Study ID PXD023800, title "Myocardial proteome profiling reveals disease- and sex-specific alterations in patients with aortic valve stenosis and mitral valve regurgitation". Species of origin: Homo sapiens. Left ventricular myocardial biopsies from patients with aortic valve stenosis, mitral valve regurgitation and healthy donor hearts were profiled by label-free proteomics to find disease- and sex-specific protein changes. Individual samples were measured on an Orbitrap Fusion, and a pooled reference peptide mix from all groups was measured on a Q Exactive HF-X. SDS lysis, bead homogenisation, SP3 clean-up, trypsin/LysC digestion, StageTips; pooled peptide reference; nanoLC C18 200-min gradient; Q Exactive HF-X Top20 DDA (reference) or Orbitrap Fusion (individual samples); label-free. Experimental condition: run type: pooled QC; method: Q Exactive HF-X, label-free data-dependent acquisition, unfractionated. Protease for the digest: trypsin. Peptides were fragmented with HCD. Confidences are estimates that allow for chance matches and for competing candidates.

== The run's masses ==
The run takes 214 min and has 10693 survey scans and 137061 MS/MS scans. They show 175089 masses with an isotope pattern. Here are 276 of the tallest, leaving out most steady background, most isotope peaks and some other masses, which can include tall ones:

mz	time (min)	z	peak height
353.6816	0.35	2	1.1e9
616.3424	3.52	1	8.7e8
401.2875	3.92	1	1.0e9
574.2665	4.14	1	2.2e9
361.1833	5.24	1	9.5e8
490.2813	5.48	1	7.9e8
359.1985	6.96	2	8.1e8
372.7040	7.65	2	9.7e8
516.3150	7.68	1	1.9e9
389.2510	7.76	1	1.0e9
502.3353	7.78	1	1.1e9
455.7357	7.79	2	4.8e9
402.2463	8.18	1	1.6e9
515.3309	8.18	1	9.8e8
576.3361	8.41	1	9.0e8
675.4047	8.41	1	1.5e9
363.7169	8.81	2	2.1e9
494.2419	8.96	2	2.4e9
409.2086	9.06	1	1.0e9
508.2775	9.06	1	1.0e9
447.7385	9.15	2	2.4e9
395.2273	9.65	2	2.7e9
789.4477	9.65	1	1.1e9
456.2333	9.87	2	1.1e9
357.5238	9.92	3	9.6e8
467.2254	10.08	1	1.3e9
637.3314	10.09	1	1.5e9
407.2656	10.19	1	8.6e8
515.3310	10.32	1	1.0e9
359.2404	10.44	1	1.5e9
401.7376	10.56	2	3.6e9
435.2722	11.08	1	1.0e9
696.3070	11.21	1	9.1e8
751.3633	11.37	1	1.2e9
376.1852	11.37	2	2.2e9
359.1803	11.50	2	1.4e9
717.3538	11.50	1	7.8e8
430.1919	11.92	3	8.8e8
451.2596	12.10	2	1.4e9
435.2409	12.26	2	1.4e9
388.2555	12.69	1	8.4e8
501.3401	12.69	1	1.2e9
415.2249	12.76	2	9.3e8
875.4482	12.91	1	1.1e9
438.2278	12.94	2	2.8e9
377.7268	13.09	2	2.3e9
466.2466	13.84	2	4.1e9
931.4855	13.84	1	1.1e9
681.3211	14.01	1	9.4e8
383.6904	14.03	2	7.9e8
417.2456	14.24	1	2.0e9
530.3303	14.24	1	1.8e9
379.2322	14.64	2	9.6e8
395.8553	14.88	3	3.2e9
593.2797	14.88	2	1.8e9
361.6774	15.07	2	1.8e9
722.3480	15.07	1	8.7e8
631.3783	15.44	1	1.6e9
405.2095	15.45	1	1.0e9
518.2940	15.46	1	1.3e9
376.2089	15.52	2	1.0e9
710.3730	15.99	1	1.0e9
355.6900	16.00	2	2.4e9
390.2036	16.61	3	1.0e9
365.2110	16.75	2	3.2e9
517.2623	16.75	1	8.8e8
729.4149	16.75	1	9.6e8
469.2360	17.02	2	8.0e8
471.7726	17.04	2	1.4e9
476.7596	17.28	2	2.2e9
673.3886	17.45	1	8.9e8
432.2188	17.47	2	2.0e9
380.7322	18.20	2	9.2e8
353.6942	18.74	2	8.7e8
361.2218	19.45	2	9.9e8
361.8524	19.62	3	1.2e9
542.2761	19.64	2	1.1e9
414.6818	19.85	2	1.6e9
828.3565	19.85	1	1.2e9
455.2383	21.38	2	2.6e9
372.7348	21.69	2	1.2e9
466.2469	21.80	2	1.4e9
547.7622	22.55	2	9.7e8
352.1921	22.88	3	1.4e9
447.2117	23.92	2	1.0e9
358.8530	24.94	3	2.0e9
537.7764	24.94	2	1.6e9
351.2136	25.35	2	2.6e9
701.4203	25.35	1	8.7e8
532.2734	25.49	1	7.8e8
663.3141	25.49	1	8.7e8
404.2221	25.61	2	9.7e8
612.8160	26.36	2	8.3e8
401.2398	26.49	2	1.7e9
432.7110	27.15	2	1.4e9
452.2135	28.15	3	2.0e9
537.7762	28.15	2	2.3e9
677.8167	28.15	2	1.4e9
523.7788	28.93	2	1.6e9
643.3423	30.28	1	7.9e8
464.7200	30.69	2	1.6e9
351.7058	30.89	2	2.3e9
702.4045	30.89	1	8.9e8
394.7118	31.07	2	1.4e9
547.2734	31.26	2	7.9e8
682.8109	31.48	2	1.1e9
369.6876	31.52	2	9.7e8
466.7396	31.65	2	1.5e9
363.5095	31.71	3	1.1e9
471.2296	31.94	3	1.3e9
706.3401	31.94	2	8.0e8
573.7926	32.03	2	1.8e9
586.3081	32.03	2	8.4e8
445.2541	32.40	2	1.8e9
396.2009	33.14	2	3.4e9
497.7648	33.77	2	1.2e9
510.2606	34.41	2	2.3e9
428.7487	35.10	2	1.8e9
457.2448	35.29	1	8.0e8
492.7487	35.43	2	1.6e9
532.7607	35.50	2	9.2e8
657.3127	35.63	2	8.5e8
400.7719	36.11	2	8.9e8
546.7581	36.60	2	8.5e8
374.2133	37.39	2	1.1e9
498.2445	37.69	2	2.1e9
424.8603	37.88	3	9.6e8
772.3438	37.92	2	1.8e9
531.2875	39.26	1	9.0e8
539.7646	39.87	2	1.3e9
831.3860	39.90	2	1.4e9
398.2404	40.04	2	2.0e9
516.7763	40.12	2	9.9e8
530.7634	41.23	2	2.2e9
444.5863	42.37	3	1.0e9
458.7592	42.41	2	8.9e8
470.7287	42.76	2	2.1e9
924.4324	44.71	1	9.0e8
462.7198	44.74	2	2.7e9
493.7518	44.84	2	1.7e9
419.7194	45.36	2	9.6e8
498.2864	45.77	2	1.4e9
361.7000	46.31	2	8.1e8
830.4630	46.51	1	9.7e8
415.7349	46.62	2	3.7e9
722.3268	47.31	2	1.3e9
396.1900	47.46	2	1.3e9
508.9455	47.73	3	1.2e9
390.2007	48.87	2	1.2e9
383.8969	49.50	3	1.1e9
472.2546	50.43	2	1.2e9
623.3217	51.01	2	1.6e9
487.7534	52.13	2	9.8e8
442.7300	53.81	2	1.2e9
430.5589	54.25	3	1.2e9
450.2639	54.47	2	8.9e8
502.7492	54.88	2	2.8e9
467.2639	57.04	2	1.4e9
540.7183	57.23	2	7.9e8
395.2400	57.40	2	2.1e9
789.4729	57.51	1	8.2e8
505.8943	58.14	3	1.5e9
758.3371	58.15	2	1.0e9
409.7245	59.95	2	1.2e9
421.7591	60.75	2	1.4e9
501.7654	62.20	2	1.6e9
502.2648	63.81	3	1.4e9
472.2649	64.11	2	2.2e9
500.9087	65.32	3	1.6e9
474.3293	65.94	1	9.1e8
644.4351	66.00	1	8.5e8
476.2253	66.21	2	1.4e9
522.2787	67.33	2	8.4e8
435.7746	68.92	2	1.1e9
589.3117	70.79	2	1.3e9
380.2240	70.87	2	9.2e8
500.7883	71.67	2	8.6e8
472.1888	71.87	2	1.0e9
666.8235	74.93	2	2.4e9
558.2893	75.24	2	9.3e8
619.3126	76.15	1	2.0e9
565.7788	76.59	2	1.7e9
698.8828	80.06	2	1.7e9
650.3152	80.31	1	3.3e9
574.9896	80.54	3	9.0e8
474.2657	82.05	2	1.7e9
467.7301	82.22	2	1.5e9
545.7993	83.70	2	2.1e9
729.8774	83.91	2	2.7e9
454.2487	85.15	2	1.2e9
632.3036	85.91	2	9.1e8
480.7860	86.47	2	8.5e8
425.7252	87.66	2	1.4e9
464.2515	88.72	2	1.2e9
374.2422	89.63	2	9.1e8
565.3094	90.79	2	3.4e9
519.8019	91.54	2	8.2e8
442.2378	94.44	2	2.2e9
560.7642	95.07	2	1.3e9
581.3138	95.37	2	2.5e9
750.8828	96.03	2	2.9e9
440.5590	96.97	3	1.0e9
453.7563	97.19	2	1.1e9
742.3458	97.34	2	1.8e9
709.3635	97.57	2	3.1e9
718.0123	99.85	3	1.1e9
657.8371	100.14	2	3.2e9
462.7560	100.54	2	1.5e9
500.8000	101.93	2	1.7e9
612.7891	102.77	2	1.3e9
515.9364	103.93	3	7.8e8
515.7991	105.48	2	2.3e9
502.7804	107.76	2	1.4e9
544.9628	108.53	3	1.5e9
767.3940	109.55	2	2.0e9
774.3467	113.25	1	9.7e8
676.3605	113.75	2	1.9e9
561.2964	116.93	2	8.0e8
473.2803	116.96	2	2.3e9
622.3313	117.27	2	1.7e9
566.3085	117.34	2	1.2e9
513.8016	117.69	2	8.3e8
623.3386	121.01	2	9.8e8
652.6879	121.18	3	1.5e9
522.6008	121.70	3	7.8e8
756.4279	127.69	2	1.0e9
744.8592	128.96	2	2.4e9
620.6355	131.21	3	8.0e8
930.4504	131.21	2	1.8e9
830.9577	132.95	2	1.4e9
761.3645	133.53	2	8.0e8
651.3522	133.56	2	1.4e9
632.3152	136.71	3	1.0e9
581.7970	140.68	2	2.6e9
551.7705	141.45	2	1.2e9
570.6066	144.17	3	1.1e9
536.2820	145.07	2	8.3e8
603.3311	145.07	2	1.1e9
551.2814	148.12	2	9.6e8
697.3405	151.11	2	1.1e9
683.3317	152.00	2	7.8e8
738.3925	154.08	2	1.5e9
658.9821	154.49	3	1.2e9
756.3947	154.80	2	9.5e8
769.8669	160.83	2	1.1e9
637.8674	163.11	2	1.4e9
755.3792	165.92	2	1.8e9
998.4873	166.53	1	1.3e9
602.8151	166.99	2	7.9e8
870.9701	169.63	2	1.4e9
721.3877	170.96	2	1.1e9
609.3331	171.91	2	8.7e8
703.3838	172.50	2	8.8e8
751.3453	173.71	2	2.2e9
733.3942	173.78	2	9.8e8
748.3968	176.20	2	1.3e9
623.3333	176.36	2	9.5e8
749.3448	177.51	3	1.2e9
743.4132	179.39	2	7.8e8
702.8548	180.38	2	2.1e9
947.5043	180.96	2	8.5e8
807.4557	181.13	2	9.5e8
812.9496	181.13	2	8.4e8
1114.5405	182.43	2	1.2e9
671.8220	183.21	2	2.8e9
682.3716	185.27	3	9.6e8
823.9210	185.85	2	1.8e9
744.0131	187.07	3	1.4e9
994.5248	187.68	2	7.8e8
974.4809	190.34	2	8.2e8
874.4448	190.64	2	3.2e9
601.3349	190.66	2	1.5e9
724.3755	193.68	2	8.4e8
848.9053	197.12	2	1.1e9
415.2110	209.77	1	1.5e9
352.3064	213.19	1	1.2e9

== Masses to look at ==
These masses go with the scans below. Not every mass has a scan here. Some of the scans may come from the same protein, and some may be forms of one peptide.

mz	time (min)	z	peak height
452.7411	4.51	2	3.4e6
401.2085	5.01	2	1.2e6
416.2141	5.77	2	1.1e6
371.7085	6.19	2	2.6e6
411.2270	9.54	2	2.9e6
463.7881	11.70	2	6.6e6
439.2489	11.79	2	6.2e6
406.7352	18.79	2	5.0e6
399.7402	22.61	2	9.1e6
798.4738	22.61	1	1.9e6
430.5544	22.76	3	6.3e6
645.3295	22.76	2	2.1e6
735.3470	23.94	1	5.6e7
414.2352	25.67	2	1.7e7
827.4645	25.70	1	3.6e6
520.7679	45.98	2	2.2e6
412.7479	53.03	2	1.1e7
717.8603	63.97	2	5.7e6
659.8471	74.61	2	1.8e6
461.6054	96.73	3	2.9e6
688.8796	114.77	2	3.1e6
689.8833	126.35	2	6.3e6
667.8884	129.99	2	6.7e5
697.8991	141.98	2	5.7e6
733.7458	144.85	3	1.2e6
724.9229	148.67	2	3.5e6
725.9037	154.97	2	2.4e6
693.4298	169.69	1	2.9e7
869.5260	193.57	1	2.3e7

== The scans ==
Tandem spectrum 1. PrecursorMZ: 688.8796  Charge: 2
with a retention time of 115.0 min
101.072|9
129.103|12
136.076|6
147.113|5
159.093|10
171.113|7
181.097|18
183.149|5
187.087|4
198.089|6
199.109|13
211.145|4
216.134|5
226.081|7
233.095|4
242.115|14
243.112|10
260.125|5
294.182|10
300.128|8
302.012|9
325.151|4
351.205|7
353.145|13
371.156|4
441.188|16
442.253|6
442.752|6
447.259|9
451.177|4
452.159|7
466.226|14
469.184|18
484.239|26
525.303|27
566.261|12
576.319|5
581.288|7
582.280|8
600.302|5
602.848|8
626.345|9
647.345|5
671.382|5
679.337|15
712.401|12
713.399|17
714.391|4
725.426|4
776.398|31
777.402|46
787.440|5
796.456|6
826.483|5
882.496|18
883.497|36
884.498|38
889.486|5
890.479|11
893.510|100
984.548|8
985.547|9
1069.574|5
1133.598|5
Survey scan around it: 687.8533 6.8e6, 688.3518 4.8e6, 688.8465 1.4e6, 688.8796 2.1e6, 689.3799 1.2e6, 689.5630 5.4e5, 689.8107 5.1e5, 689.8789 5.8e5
Peak assignments: {"147.113": "y1 +K", "525.303": "y5", "626.345": "y6 +T", "725.426": "y7 +V", "796.456": "y8 +A", "893.510": "y9 +P", "447.259": "y9++", "602.848": "y12++ +PTL", "371.156": "b4", "484.239": "b5 +L", "581.288": "b6 +P", "1133.598": "b12", "129.103": "y1-H2O", "353.145": "b4-H2O", "466.226": "b5-H2O", "242.115": "a3"}
Ranked matches:
* GDPTLPAVTPPSPK - highly likely, 90%

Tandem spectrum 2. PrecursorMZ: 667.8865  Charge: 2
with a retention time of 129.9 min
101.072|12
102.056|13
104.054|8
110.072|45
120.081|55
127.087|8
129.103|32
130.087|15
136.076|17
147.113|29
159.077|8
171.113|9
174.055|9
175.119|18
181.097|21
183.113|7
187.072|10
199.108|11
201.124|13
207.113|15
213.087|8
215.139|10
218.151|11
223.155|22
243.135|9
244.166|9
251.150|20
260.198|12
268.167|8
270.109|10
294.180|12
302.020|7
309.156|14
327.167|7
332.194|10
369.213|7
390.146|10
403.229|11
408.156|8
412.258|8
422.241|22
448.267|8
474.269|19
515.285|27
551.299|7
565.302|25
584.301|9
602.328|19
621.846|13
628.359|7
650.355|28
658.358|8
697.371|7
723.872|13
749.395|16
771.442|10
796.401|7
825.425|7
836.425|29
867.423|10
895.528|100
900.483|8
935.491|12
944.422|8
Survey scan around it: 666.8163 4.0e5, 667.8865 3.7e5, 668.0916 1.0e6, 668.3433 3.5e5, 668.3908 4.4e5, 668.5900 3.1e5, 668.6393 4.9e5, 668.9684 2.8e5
Peak assignments: {"147.113": "y1 +K", "244.166": "y2 +P", "515.285": "y5 +PSS", "895.528": "y9", "448.267": "y9++", "327.167": "b4", "129.103": "y1-H2O", "130.087": "y1-NH3", "309.156": "b4-H2O", "422.241": "b5-H2O", "101.072": "a2", "268.167": "internal PAV"}
Ranked matches:
* GAPTLPAVIPSSPK - highly likely, 90%

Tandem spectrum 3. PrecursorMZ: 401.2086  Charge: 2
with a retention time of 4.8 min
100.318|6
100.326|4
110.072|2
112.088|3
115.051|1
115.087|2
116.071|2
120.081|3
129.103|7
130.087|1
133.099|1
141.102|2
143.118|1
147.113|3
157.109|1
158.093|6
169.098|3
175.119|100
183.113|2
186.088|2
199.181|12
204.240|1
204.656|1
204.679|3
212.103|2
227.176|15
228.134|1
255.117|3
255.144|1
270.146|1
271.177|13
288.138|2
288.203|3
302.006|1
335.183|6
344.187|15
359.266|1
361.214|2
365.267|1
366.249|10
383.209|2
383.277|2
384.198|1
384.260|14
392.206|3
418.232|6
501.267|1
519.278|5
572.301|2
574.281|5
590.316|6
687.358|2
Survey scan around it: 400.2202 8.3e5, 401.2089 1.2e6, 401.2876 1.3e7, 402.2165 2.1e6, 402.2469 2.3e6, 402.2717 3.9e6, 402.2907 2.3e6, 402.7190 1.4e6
Peak assignments: {"147.113": "y1 +K", "418.232": "y4 +PSS", "519.278": "y5 +T", "590.316": "y6 +A", "344.187": "y7++ +P", "115.051": "b2 +GG", "212.103": "b3 +P", "129.103": "y1-H2O", "130.087": "y1-NH3", "501.267": "y5-H2O", "572.301": "y6-H2O", "335.183": "y7-H2O++", "392.206": "parent-H2O++"}
Ranked matches:
* GGPATPSSK - almost certain, 99%

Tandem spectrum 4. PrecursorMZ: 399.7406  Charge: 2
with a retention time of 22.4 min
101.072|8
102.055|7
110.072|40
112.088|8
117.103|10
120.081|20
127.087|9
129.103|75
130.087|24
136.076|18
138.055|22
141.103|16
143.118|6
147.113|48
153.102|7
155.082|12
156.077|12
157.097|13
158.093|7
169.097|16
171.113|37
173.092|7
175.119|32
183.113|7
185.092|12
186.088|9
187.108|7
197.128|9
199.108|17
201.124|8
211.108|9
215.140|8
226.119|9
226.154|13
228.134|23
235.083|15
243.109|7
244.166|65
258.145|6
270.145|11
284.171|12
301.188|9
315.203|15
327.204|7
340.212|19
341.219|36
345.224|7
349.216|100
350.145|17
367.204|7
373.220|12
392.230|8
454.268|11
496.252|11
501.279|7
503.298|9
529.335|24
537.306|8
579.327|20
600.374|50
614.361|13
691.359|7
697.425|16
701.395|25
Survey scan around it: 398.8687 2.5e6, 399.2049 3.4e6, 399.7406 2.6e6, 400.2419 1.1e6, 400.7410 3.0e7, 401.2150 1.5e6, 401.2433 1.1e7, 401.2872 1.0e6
Peak assignments: {"147.113": "y1 +K", "244.166": "y2 +P", "315.203": "y3 +A", "529.335": "y5 +TL", "600.374": "y6 +A", "697.425": "y7 +P", "349.216": "y7++", "199.108": "b2 +TP", "270.145": "b3 +A", "129.103": "y1-H2O", "130.087": "y1-NH3", "226.154": "y2-H2O", "340.212": "y7-H2O++", "537.306": "b6-H2O", "171.113": "a2", "454.268": "internal PATLA"}
Ranked matches:
* TPATLAPK - almost certain, 99%

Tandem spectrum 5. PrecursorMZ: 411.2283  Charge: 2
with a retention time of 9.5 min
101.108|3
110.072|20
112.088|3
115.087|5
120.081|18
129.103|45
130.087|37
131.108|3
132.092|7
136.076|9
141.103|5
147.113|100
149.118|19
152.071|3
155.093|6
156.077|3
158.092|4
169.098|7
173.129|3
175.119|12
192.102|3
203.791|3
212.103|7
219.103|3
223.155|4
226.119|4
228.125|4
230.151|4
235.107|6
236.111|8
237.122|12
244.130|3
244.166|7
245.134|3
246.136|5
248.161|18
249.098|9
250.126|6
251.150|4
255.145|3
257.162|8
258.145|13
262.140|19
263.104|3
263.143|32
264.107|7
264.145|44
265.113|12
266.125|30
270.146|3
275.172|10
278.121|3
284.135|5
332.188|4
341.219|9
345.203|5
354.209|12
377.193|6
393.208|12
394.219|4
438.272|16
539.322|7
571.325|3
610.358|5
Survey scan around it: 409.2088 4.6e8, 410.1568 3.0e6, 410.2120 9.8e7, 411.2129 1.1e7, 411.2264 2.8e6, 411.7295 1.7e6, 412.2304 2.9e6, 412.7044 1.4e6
Peak assignments: {"147.113": "y1 +K", "244.166": "y2 +P", "341.219": "y3 +P", "438.272": "y4 +P", "539.322": "y5 +T", "610.358": "y6 +A", "354.209": "y7++ +P", "212.103": "b3 +GGP", "129.103": "y1-H2O", "130.087": "y1-NH3", "345.203": "y7-H2O++", "226.119": "internal GPA", "270.146": "internal PAT", "101.108": "Imm-K"}
Ranked matches:
* GGPATPPPK - almost certain, 99%

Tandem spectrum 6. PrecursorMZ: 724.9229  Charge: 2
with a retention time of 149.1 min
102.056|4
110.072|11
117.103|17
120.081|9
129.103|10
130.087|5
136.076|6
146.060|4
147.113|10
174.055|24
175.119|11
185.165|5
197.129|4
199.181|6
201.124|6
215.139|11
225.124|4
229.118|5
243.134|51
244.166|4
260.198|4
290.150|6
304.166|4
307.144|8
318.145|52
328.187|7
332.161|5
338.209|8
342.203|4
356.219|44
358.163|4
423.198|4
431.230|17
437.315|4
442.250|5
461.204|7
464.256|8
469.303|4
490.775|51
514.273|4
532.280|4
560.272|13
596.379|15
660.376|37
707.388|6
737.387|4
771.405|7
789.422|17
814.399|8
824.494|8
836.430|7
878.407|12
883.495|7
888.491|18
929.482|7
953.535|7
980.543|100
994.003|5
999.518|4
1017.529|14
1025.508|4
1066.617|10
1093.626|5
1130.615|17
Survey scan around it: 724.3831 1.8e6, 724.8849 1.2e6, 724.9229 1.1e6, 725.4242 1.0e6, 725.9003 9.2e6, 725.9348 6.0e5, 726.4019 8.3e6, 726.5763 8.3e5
Peak assignments: {"147.113": "y1 +K", "244.166": "y2 +P", "883.495": "y9", "442.250": "y9++", "980.543": "y10 +P", "490.775": "y10++", "1093.626": "y11 +I", "243.134": "b2 +EL", "356.219": "b3 +L", "469.303": "b4 +I", "129.103": "y1-H2O", "130.087": "y1-NH3", "225.124": "b2-H2O", "338.209": "b3-H2O", "102.056": "a1", "215.139": "a2", "437.315": "internal LLIP"}
Ranked matches:
* ELLIPPAVTSPSPK - highly likely, 90%

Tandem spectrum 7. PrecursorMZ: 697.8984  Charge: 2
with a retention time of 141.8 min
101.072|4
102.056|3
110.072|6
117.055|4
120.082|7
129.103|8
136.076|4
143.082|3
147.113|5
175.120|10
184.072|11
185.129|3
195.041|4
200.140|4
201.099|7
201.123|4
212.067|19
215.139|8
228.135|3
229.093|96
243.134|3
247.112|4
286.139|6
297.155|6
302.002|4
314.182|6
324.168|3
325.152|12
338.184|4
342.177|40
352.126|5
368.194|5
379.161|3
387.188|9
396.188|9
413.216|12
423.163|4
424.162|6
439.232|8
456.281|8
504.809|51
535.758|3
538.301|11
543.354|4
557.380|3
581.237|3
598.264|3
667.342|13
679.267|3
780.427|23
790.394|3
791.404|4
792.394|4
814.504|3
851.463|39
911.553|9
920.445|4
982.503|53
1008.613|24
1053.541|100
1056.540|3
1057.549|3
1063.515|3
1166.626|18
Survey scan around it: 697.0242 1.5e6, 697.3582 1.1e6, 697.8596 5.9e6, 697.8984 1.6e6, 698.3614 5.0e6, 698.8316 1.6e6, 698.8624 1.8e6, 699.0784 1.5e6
Peak assignments: {"147.113": "y1 +K", "543.354": "y5", "814.504": "y8 +AVT", "911.553": "y9 +P", "456.281": "y9++", "1008.613": "y10 +P", "504.809": "y10++", "286.139": "b3 +GDL", "387.188": "b4 +T", "129.103": "y1-H2O"}
Ranked matches:
* GDLTPPAVTPVSLK - highly likely, 90%
Probably co-isolated: NNIAMALEVTYR/2 at m/z 697.86, with y1 175.120, b2 229.093, y2 338.184, b3 342.177, b4 413.216, y3 439.232, y4 538.301, y5 667.342, y6 780.427, y7 851.463, y8 982.503, y9 1053.541, y10 1166.626

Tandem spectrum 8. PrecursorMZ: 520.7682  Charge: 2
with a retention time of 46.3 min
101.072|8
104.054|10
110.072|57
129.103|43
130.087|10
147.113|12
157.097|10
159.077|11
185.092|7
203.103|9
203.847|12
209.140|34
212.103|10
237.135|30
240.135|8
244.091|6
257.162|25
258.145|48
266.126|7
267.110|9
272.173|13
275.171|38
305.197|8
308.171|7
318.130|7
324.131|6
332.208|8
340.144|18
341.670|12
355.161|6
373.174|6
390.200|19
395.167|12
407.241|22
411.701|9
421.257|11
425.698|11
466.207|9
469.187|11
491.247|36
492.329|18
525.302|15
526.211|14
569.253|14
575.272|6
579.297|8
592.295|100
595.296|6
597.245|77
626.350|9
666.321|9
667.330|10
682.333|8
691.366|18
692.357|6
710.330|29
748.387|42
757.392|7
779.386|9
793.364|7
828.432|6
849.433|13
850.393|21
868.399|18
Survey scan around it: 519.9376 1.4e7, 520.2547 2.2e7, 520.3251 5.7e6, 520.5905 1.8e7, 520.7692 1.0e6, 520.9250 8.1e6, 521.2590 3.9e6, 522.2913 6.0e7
Peak assignments: {"147.113": "y1 +K", "525.302": "y5", "626.350": "y6 +T", "757.392": "y7 +M", "828.432": "y8 +A", "212.103": "b3 +GGP", "129.103": "y1-H2O", "130.087": "y1-NH3", "104.054": "Imm-M"}
Ranked matches:
* GGPAMTPPSPK picked at isotope +1 - highly likely, 85%
* something else - less likely, 15%

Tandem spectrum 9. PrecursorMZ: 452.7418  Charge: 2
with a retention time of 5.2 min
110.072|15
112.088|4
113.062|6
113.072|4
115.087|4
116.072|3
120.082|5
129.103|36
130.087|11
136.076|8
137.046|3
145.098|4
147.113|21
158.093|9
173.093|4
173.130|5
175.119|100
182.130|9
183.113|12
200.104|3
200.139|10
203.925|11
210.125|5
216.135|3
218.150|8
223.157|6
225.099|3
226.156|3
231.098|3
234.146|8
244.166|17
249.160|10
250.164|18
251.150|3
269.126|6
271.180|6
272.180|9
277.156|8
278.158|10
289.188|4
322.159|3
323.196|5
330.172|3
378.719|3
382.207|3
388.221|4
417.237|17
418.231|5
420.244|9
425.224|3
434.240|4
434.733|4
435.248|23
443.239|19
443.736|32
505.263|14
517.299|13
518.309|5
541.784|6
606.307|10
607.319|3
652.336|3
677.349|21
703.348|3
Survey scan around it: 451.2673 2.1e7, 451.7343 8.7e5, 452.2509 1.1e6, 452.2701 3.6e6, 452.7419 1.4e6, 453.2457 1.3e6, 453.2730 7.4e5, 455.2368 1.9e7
Peak assignments: {"147.113": "y1 +K", "244.166": "y2 +P", "418.231": "y4 +SS", "505.263": "y5 +S", "606.307": "y6 +T", "677.349": "y7 +A", "129.103": "y1-H2O", "130.087": "y1-NH3", "226.156": "y2-H2O", "330.172": "y7-H2O++", "210.125": "b2-H2O", "382.207": "b4-H2O", "200.139": "a2", "271.180": "a3", "443.736": "parent-H2O++"}
Ranked matches:
* QVATSSSPK - almost certain, 99%

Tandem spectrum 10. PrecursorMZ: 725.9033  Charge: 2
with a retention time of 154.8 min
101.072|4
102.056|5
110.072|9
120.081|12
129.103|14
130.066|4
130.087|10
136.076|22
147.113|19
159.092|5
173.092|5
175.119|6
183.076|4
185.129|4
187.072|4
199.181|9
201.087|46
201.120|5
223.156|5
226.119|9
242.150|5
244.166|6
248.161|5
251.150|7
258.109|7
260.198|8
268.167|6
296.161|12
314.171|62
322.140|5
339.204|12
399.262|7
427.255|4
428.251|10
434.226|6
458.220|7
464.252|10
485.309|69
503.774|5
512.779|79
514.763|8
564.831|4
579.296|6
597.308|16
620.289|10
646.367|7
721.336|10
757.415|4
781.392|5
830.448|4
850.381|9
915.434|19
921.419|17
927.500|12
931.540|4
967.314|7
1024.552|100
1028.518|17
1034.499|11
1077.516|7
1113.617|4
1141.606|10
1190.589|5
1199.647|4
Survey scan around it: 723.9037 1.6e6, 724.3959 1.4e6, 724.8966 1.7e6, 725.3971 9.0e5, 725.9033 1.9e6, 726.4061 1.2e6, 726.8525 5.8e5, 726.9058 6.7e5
Peak assignments: {"147.113": "y1 +K", "244.166": "y2 +P", "428.251": "y4 +PS", "830.448": "y8", "927.500": "y9 +P", "464.252": "y9++", "1024.552": "y10 +P", "512.779": "y10++", "201.087": "b2 +EA", "314.171": "b3 +L", "427.255": "b4 +I", "129.103": "y1-H2O", "130.087": "y1-NH3", "503.774": "y10-H2O++", "183.076": "b2-H2O", "296.161": "b3-H2O", "102.056": "a1", "173.092": "a2", "399.262": "a4", "185.129": "internal AL", "597.308": "internal PPAMTV"}
Ranked matches:
* EALIPPAMTVPSPK - almost certain, 99%

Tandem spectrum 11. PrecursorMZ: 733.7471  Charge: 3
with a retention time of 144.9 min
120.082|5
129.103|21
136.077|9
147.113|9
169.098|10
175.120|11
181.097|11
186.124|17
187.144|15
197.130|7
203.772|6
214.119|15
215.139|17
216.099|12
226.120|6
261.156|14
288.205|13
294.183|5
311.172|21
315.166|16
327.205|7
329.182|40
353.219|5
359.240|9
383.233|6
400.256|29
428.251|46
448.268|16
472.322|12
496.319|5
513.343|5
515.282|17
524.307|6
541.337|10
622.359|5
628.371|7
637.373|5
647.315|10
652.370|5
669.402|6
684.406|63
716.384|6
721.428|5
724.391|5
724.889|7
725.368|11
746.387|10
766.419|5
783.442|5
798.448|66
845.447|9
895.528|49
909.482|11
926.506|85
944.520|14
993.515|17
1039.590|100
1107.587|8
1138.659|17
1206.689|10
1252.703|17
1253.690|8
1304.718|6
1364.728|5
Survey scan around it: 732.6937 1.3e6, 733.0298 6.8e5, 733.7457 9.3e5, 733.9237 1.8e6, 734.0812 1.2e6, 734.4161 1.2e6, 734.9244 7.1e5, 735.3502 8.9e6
Against scan 2, the neutral mass is about 864.46 Da heavier. Shared peaks include that scan's y1, y5, y9 and y9++.
Peak assignments: {"147.113": "y1 +K", "515.282": "y5", "628.371": "y6 +I", "895.528": "y9 +PAV", "448.268": "y9++", "1206.689": "y12 +PTL", "637.373": "b7", "993.515": "b11", "1304.718": "b14 +PTL", "129.103": "y1-H2O", "724.391": "y15-H2O++", "724.889": "y15-NH3++", "926.506": "b20-NH3++", "226.120": "internal GAP", "383.233": "internal APTL"}
Ranked matches:
* KAPATPAPMGAPTLPAVIPSSPK - highly likely, 90%

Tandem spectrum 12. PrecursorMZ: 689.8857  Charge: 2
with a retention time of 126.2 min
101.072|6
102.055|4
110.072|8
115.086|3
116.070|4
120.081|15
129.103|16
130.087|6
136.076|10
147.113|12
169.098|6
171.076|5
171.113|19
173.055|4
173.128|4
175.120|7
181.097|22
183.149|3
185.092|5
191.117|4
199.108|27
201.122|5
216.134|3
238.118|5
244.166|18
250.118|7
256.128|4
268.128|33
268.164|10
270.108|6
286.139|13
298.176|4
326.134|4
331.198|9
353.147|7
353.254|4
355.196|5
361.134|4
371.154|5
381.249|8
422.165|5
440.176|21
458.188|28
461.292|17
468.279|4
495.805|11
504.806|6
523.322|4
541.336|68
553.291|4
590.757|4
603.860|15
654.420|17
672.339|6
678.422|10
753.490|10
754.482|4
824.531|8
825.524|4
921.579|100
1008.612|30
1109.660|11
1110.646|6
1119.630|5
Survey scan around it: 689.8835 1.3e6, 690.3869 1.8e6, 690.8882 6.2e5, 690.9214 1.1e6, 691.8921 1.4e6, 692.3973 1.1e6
Peak assignments: {"147.113": "y1 +K", "244.166": "y2 +P", "331.198": "y3 +S", "541.336": "y5 +PL", "654.420": "y6 +I", "753.490": "y7 +V", "824.531": "y8 +A", "921.579": "y9 +P", "461.292": "y9++", "1008.612": "y10 +S", "504.806": "y10++", "1109.660": "y11 +T", "603.860": "y12++ +P", "173.055": "b2 +GD", "270.108": "b3 +P", "371.154": "b4 +T", "458.188": "b5 +S", "129.103": "y1-H2O", "130.087": "y1-NH3", "523.322": "y5-H2O", "495.805": "y10-H2O++", "353.147": "b4-H2O", "440.176": "b5-H2O", "169.098": "internal PA", "171.113": "internal AV", "173.128": "internal LS-CO", "181.097": "internal PT-H2O", "185.092": "internal SP", "199.108": "internal PT", "201.122": "internal LS", "238.118": "internal SPA-H2O", "256.128": "internal SPA", "268.128": "internal PTS-H2O", "268.164": "internal PAV", "286.139": "internal PTS", "298.176": "internal PLS", "355.196": "internal SPAV", "381.249": "internal PAVI"}
Ranked matches:
* GDPTSPAVIPLSPK - almost certain, 99%

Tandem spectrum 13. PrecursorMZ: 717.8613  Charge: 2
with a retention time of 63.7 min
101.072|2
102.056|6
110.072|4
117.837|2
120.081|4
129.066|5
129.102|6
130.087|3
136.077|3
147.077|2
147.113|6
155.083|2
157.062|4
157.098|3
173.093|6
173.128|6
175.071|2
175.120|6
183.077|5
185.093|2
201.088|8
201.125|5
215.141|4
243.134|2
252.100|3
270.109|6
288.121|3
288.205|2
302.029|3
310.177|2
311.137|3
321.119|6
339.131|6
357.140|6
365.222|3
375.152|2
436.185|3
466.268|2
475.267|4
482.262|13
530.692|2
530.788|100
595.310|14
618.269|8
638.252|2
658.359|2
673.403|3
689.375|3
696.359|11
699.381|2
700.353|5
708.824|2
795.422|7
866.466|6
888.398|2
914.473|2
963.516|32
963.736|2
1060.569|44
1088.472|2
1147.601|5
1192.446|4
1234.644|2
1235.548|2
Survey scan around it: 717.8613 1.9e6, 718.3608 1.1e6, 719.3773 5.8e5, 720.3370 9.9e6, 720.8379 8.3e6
Peak assignments: {"147.113": "y1 +K", "310.177": "y2 +Y", "595.310": "y5 +PST", "696.359": "y6 +T", "795.422": "y7 +V", "866.466": "y8 +A", "963.516": "y9 +P", "482.262": "y9++", "1060.569": "y10 +P", "530.788": "y10++", "1147.601": "y11 +S", "1234.644": "y12 +S", "201.088": "b2 +EA", "288.121": "b3 +S", "375.152": "b4 +S", "129.102": "y1-H2O", "130.087": "y1-NH3", "183.077": "b2-H2O", "270.109": "b3-H2O", "357.140": "b4-H2O", "102.056": "a1", "173.093": "a2", "147.077": "internal SS-CO", "157.062": "internal SS-H2O", "157.098": "internal SP-CO", "173.128": "internal VT-CO", "175.071": "internal SS", "185.093": "internal SP", "201.125": "internal VT", "466.268": "internal PPAVT", "136.077": "Imm-Y"}
Ranked matches:
* EASSPPAVTPSTYK - almost certain, 99%

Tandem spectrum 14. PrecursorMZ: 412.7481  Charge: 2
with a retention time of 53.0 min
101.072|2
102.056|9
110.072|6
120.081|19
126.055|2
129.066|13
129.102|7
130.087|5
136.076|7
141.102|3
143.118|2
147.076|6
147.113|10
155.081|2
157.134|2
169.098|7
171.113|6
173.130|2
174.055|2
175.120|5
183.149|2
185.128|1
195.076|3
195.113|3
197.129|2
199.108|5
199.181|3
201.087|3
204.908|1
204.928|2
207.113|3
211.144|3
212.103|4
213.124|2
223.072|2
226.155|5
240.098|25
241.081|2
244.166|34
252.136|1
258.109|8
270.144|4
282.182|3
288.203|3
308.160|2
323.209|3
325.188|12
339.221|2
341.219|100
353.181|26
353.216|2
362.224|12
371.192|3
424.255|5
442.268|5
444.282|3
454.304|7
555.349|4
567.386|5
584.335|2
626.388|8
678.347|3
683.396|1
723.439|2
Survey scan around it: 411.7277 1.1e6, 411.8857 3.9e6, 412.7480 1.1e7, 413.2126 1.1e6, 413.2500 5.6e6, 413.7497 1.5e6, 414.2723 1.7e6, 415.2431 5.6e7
Peak assignments: {"147.113": "y1 +K", "244.166": "y2 +P", "442.268": "y4 +PT", "555.349": "y5 +I", "626.388": "y6 +A", "723.439": "y7 +P", "362.224": "y7++", "199.108": "b2 +TP", "270.144": "b3 +A", "129.102": "y1-H2O", "130.087": "y1-NH3", "226.155": "y2-H2O", "424.255": "y4-H2O", "213.124": "y4-NH3++", "353.216": "y7-H2O++", "252.136": "b3-H2O", "171.113": "a2", "282.182": "internal PAI"}
Ranked matches:
* TPAIPTPK - more likely than not, 75%
* TPAITPPK - less likely, 20%
Two adjacent residues could be the other way round.
Probably co-isolated: EQLLPPK/2 at m/z 412.75, with b2 258.109, y3 341.219, b3 371.192, y4 454.304, y5 567.386

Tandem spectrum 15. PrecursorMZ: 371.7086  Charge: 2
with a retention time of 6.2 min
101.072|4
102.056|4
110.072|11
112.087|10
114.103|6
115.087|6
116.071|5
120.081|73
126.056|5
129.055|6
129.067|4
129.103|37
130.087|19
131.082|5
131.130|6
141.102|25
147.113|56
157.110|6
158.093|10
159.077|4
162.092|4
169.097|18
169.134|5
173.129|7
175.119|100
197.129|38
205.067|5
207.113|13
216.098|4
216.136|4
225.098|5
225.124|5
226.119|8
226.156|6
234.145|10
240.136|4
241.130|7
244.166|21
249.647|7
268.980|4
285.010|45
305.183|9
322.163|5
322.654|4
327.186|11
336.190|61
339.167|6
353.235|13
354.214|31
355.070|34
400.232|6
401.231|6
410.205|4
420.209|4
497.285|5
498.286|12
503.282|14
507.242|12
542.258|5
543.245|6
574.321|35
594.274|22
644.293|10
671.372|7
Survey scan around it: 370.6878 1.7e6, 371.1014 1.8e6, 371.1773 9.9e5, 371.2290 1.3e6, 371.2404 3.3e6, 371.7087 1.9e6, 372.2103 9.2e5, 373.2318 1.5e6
Peak assignments: {"147.113": "y1 +K", "244.166": "y2 +P", "503.282": "y5 +TSA", "574.321": "y6 +A", "671.372": "y7 +P", "336.190": "y7++", "169.097": "b2 +AP", "240.136": "b3 +A", "129.103": "y1-H2O", "130.087": "y1-NH3", "226.156": "y2-H2O", "327.186": "y7-H2O++", "410.205": "b5-H2O", "141.102": "a2"}
Ranked matches:
* APATSAPK - almost certain, 98%

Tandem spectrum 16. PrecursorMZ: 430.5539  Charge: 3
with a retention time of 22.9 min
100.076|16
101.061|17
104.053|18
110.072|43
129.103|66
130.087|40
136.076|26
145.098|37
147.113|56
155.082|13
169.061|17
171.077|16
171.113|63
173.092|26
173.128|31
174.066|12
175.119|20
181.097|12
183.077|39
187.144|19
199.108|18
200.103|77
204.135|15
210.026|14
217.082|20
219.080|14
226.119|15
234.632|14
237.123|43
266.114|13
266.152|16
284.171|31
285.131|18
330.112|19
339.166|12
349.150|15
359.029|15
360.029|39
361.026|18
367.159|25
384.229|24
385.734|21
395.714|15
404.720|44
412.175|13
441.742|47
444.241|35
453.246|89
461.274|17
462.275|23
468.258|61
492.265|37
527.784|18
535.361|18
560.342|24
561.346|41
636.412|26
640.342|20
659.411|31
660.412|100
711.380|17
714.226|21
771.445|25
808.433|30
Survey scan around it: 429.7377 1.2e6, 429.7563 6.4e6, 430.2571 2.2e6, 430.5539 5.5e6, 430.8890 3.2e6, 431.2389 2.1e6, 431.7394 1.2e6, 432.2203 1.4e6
Peak assignments: {"147.113": "y1 +K", "284.171": "y2 +H", "468.258": "y4 +PS", "234.632": "y4++", "640.342": "y6 +AT", "711.380": "y7 +A", "808.433": "y8 +P", "404.720": "y8++", "453.246": "y9++ +P", "129.103": "y1-H2O", "130.087": "y1-NH3", "226.119": "y4-NH3++", "395.714": "y8-H2O++", "444.241": "y9-H2O++", "169.061": "b2-H2O", "266.114": "b3-H2O", "367.159": "b4-H2O", "266.152": "internal PPA", "110.072": "Imm-H"}
Ranked matches:
* EGPTPPAATPSHK - almost certain, 99%

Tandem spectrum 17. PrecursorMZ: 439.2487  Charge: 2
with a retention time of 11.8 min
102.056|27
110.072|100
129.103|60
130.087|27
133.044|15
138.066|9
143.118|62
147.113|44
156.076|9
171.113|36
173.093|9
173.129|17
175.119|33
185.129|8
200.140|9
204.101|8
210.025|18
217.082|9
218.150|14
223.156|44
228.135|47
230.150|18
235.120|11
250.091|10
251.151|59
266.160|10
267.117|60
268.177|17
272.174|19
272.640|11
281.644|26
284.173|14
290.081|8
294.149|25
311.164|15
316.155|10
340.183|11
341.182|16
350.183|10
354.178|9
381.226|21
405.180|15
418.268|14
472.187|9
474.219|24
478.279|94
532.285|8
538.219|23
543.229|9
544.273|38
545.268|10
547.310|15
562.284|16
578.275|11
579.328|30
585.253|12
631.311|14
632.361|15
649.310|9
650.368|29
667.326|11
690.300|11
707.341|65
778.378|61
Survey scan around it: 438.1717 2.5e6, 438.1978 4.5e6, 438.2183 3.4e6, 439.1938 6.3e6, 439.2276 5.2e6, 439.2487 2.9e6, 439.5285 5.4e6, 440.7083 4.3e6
Peak assignments: {"147.113": "y1 +K", "284.173": "y2 +H", "381.226": "y3 +P", "478.279": "y4 +P", "579.328": "y5 +T", "650.368": "y6 +A", "228.135": "b3 +GGL", "129.103": "y1-H2O", "130.087": "y1-NH3", "266.160": "y2-H2O", "632.361": "y6-H2O", "200.140": "a3", "110.072": "Imm-H"}
Ranked matches:
* GGLATPPHK - almost certain, 99%

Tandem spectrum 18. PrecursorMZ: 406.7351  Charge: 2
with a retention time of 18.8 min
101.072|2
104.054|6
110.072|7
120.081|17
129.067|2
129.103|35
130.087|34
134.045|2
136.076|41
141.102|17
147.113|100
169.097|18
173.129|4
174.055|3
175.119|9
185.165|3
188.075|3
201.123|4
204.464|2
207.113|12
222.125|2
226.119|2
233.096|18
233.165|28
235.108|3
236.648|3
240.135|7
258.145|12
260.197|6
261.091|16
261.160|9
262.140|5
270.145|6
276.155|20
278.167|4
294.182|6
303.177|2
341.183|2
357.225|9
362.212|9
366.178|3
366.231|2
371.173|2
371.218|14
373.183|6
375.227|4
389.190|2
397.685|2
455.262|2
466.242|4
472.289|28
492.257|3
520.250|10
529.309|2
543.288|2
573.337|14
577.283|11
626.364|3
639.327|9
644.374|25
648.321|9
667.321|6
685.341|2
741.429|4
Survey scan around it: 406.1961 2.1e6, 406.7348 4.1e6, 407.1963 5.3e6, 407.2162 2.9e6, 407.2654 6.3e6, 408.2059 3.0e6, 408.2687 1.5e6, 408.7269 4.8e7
Peak assignments: {"175.119": "y1 +R", "472.289": "y4 +PVT", "236.648": "y4++", "573.337": "y5 +T", "644.374": "y6 +A", "741.429": "y7 +P", "371.218": "y7++", "169.097": "b2 +AP", "240.135": "b3 +A", "341.183": "b4 +T", "357.225": "y3-H2O", "455.262": "y4-NH3", "278.167": "y5-H2O++", "626.364": "y6-H2O", "362.212": "y7-H2O++", "222.125": "b3-H2O", "141.102": "a2", "270.145": "internal PAT"}
Ranked matches:
* APATPVTR - almost certain, 98%

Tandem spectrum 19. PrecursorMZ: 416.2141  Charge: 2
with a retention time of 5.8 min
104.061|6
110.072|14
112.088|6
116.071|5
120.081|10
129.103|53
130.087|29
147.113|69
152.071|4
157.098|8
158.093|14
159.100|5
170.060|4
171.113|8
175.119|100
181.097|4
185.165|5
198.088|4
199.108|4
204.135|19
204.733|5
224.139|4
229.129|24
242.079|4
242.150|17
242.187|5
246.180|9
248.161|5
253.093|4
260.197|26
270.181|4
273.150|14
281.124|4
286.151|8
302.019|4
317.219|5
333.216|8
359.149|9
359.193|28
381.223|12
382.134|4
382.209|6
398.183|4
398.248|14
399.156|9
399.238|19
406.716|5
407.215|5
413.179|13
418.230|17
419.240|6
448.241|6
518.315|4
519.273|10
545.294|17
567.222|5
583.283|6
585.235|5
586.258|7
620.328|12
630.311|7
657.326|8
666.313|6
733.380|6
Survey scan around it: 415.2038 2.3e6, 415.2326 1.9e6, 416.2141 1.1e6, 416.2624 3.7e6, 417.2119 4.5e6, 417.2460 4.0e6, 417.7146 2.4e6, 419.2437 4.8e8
Peak assignments: {"147.113": "y1 +K", "418.230": "y4 +PSS", "519.273": "y5 +T", "620.328": "y6 +T", "359.193": "y7++ +P", "129.103": "y1-H2O", "130.087": "y1-NH3", "407.215": "parent-H2O++"}
Ranked matches:
* GGPTTPSSK - almost certain, 99%

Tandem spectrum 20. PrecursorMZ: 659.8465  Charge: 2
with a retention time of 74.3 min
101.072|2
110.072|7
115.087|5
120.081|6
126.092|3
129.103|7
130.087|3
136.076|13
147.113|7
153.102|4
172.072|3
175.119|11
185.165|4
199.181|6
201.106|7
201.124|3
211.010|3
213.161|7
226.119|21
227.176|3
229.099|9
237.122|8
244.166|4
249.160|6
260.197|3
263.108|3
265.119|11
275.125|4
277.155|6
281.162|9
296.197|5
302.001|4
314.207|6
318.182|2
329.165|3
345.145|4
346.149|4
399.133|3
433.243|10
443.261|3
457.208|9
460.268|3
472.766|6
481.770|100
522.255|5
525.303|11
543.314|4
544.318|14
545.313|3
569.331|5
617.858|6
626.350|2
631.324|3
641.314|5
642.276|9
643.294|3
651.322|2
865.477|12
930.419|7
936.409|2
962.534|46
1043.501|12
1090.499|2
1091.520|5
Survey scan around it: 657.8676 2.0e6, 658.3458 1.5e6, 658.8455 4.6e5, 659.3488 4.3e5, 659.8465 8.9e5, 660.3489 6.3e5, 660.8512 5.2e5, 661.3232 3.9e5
Peak assignments: {"147.113": "y1 +K", "244.166": "y2 +P", "525.303": "y5 +PPS", "626.350": "y6 +T", "865.477": "y9 +PAA", "433.243": "y9++", "962.534": "y10 +P", "481.770": "y10++", "226.119": "b3 +GAP", "129.103": "y1-H2O", "130.087": "y1-NH3", "472.766": "y10-H2O++", "101.072": "a2", "201.106": "internal PM-CO", "229.099": "internal PM"}
Ranked matches:
* GAPMPPAATPPSPK - almost certain, 99%

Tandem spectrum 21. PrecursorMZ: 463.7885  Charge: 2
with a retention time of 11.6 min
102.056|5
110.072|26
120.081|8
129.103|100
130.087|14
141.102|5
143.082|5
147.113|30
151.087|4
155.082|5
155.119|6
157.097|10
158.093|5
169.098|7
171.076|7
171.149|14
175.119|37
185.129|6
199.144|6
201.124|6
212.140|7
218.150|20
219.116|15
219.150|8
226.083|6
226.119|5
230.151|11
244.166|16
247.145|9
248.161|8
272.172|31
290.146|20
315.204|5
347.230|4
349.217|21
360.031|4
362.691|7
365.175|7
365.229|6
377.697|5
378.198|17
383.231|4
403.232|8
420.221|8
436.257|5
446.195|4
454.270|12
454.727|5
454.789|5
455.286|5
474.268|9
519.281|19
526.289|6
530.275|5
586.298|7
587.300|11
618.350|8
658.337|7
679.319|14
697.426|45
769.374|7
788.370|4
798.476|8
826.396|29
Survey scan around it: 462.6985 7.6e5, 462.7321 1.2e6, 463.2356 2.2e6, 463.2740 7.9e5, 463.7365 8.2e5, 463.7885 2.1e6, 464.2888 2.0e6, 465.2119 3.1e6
Compared with scan 4, this peptide measures about 128.10 Da heavier. Shared peaks include that scan's y1, y2, y3, y7 and y7++.
Peak assignments: {"147.113": "y1 +K", "244.166": "y2 +P", "315.204": "y3 +A", "697.426": "y7", "349.217": "y7++", "798.476": "y8 +T", "230.151": "b2 +KT", "129.103": "y1-H2O", "130.087": "y1-NH3", "212.140": "b2-H2O", "383.231": "internal PATL", "454.270": "internal PATLA"}
Ranked matches:
* KTPATLAPK - almost certain, 98%

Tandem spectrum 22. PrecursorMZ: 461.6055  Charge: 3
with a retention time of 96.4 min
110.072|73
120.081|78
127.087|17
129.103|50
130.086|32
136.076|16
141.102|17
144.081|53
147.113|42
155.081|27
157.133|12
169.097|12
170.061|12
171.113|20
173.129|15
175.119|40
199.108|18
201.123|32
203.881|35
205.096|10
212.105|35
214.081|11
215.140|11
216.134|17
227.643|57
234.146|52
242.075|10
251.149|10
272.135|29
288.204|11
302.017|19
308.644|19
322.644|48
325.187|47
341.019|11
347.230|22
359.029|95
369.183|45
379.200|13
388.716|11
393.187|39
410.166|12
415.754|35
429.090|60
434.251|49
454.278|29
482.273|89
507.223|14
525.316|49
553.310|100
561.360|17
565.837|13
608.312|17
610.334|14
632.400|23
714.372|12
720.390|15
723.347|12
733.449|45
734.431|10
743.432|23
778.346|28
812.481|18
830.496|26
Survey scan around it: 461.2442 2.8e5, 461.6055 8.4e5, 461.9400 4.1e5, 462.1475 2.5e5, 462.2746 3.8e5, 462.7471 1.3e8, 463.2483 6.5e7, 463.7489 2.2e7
Peak assignments: {"147.113": "y1 +K", "234.146": "y2 +S", "347.230": "y3 +L", "561.360": "y5 +TL", "632.400": "y6 +A", "733.449": "y7 +T", "830.496": "y8 +P", "415.754": "y8++", "272.135": "b2 +RD", "369.183": "b3 +P", "482.273": "b4 +I", "553.310": "b5 +A", "129.103": "y1-H2O", "130.086": "y1-NH3", "216.134": "y2-H2O", "812.481": "y8-H2O", "610.334": "b12-NH3++", "454.278": "a4", "525.316": "a5"}
Ranked matches:
* RDPIAPTATLLSK - almost certain, 99%

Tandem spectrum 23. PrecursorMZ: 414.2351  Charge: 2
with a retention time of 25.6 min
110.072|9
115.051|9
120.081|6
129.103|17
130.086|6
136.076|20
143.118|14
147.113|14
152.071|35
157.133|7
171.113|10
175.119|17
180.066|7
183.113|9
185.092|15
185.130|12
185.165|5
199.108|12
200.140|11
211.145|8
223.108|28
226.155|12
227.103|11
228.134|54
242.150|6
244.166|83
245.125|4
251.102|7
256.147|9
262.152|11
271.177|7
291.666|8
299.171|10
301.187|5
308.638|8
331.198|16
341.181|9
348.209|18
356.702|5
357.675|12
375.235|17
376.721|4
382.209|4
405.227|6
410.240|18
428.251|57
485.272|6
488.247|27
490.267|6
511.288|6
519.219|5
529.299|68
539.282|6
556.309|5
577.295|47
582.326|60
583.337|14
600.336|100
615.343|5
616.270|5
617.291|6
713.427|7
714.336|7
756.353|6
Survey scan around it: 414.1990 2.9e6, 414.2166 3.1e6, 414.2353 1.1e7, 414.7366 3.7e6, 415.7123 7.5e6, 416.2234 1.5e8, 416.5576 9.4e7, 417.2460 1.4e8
Peak assignments: {"147.113": "y1 +K", "244.166": "y2 +P", "331.198": "y3 +S", "428.251": "y4 +P", "529.299": "y5 +T", "600.336": "y6 +A", "713.427": "y7 +L", "115.051": "b2 +GG", "228.134": "b3 +L", "299.171": "b4 +A", "129.103": "y1-H2O", "130.086": "y1-NH3", "226.155": "y2-H2O", "410.240": "y4-H2O", "511.288": "y5-H2O", "256.147": "y5-H2O++", "582.326": "y6-H2O", "291.666": "y6-H2O++", "348.209": "y7-H2O++", "376.721": "y8-H2O++", "382.209": "b5-H2O", "200.140": "a3", "271.177": "a4", "405.227": "parent-H2O++", "143.118": "internal GL-CO", "157.133": "internal LA-CO", "171.113": "internal GL", "185.092": "internal PS", "185.130": "internal LA", "199.108": "internal TP", "242.150": "internal GLA"}
Ranked matches:
* GGLATPSPK - almost certain, 99%

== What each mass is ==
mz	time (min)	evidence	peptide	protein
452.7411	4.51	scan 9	QVATSSSPK	NACA
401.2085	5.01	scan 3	GGPATPSSK	NACA
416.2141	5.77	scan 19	GGPTTPSSK	NACA
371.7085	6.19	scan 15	APATSAPK	NACA
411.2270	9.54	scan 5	GGPATPPPK	NACA
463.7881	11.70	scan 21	KTPATLAPK	NACA
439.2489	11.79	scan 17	GGLATPPHK	NACA
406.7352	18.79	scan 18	APATPVTR	NACA
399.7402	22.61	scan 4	TPATLAPK	NACA
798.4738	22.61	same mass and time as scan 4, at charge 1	TPATLAPK	NACA
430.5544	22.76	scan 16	EGPTPPAATPSHK	NACA
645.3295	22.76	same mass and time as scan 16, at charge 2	EGPTPPAATPSHK	NACA
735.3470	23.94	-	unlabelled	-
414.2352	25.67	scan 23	GGLATPSPK	NACA
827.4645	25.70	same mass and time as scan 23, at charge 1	GGLATPSPK	NACA
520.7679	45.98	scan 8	GGPAMTPPSPK picked at isotope +1	NACA
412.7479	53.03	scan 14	TPAIPTPK (uncertain)	NACA, if the peptide is right
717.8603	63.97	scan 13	EASSPPAVTPSTYK	NACA
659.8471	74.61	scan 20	GAPMPPAATPPSPK	NACA
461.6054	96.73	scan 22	RDPIAPTATLLSK	NACA
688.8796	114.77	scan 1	GDPTLPAVTPPSPK	NACA
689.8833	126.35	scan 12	GDPTSPAVIPLSPK	NACA
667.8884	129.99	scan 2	GAPTLPAVIPSSPK	NACA
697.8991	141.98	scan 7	GDLTPPAVTPVSLK	NACA
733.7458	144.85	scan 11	KAPATPAPMGAPTLPAVIPSSPK	NACA
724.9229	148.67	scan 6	ELLIPPAVTSPSPK	NACA
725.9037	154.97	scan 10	EALIPPAMTVPSPK	NACA
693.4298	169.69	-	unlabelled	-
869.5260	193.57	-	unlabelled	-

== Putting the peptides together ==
- Scans 1, 2, 3, 4, 5, 6, 7, 8, 9, 10, 11, 12, 13, 15, 16, 17, 18, 19, 20, 21, 22 and 23: 22 peptides of Nascent polypeptide-associated complex subunit alpha, muscle-specific form (NACA, E9PAV3). These scans cover residues 1101-1123, 1184-1192, 1253-1261, 1358-1390, 1400-1413, 1415-1422, 1431-1444, 1446-1476, 1483-1514, 1524-1559, 1578-1591 and 1598-1611 of its 2078 residues. Scan 14 may belong here too.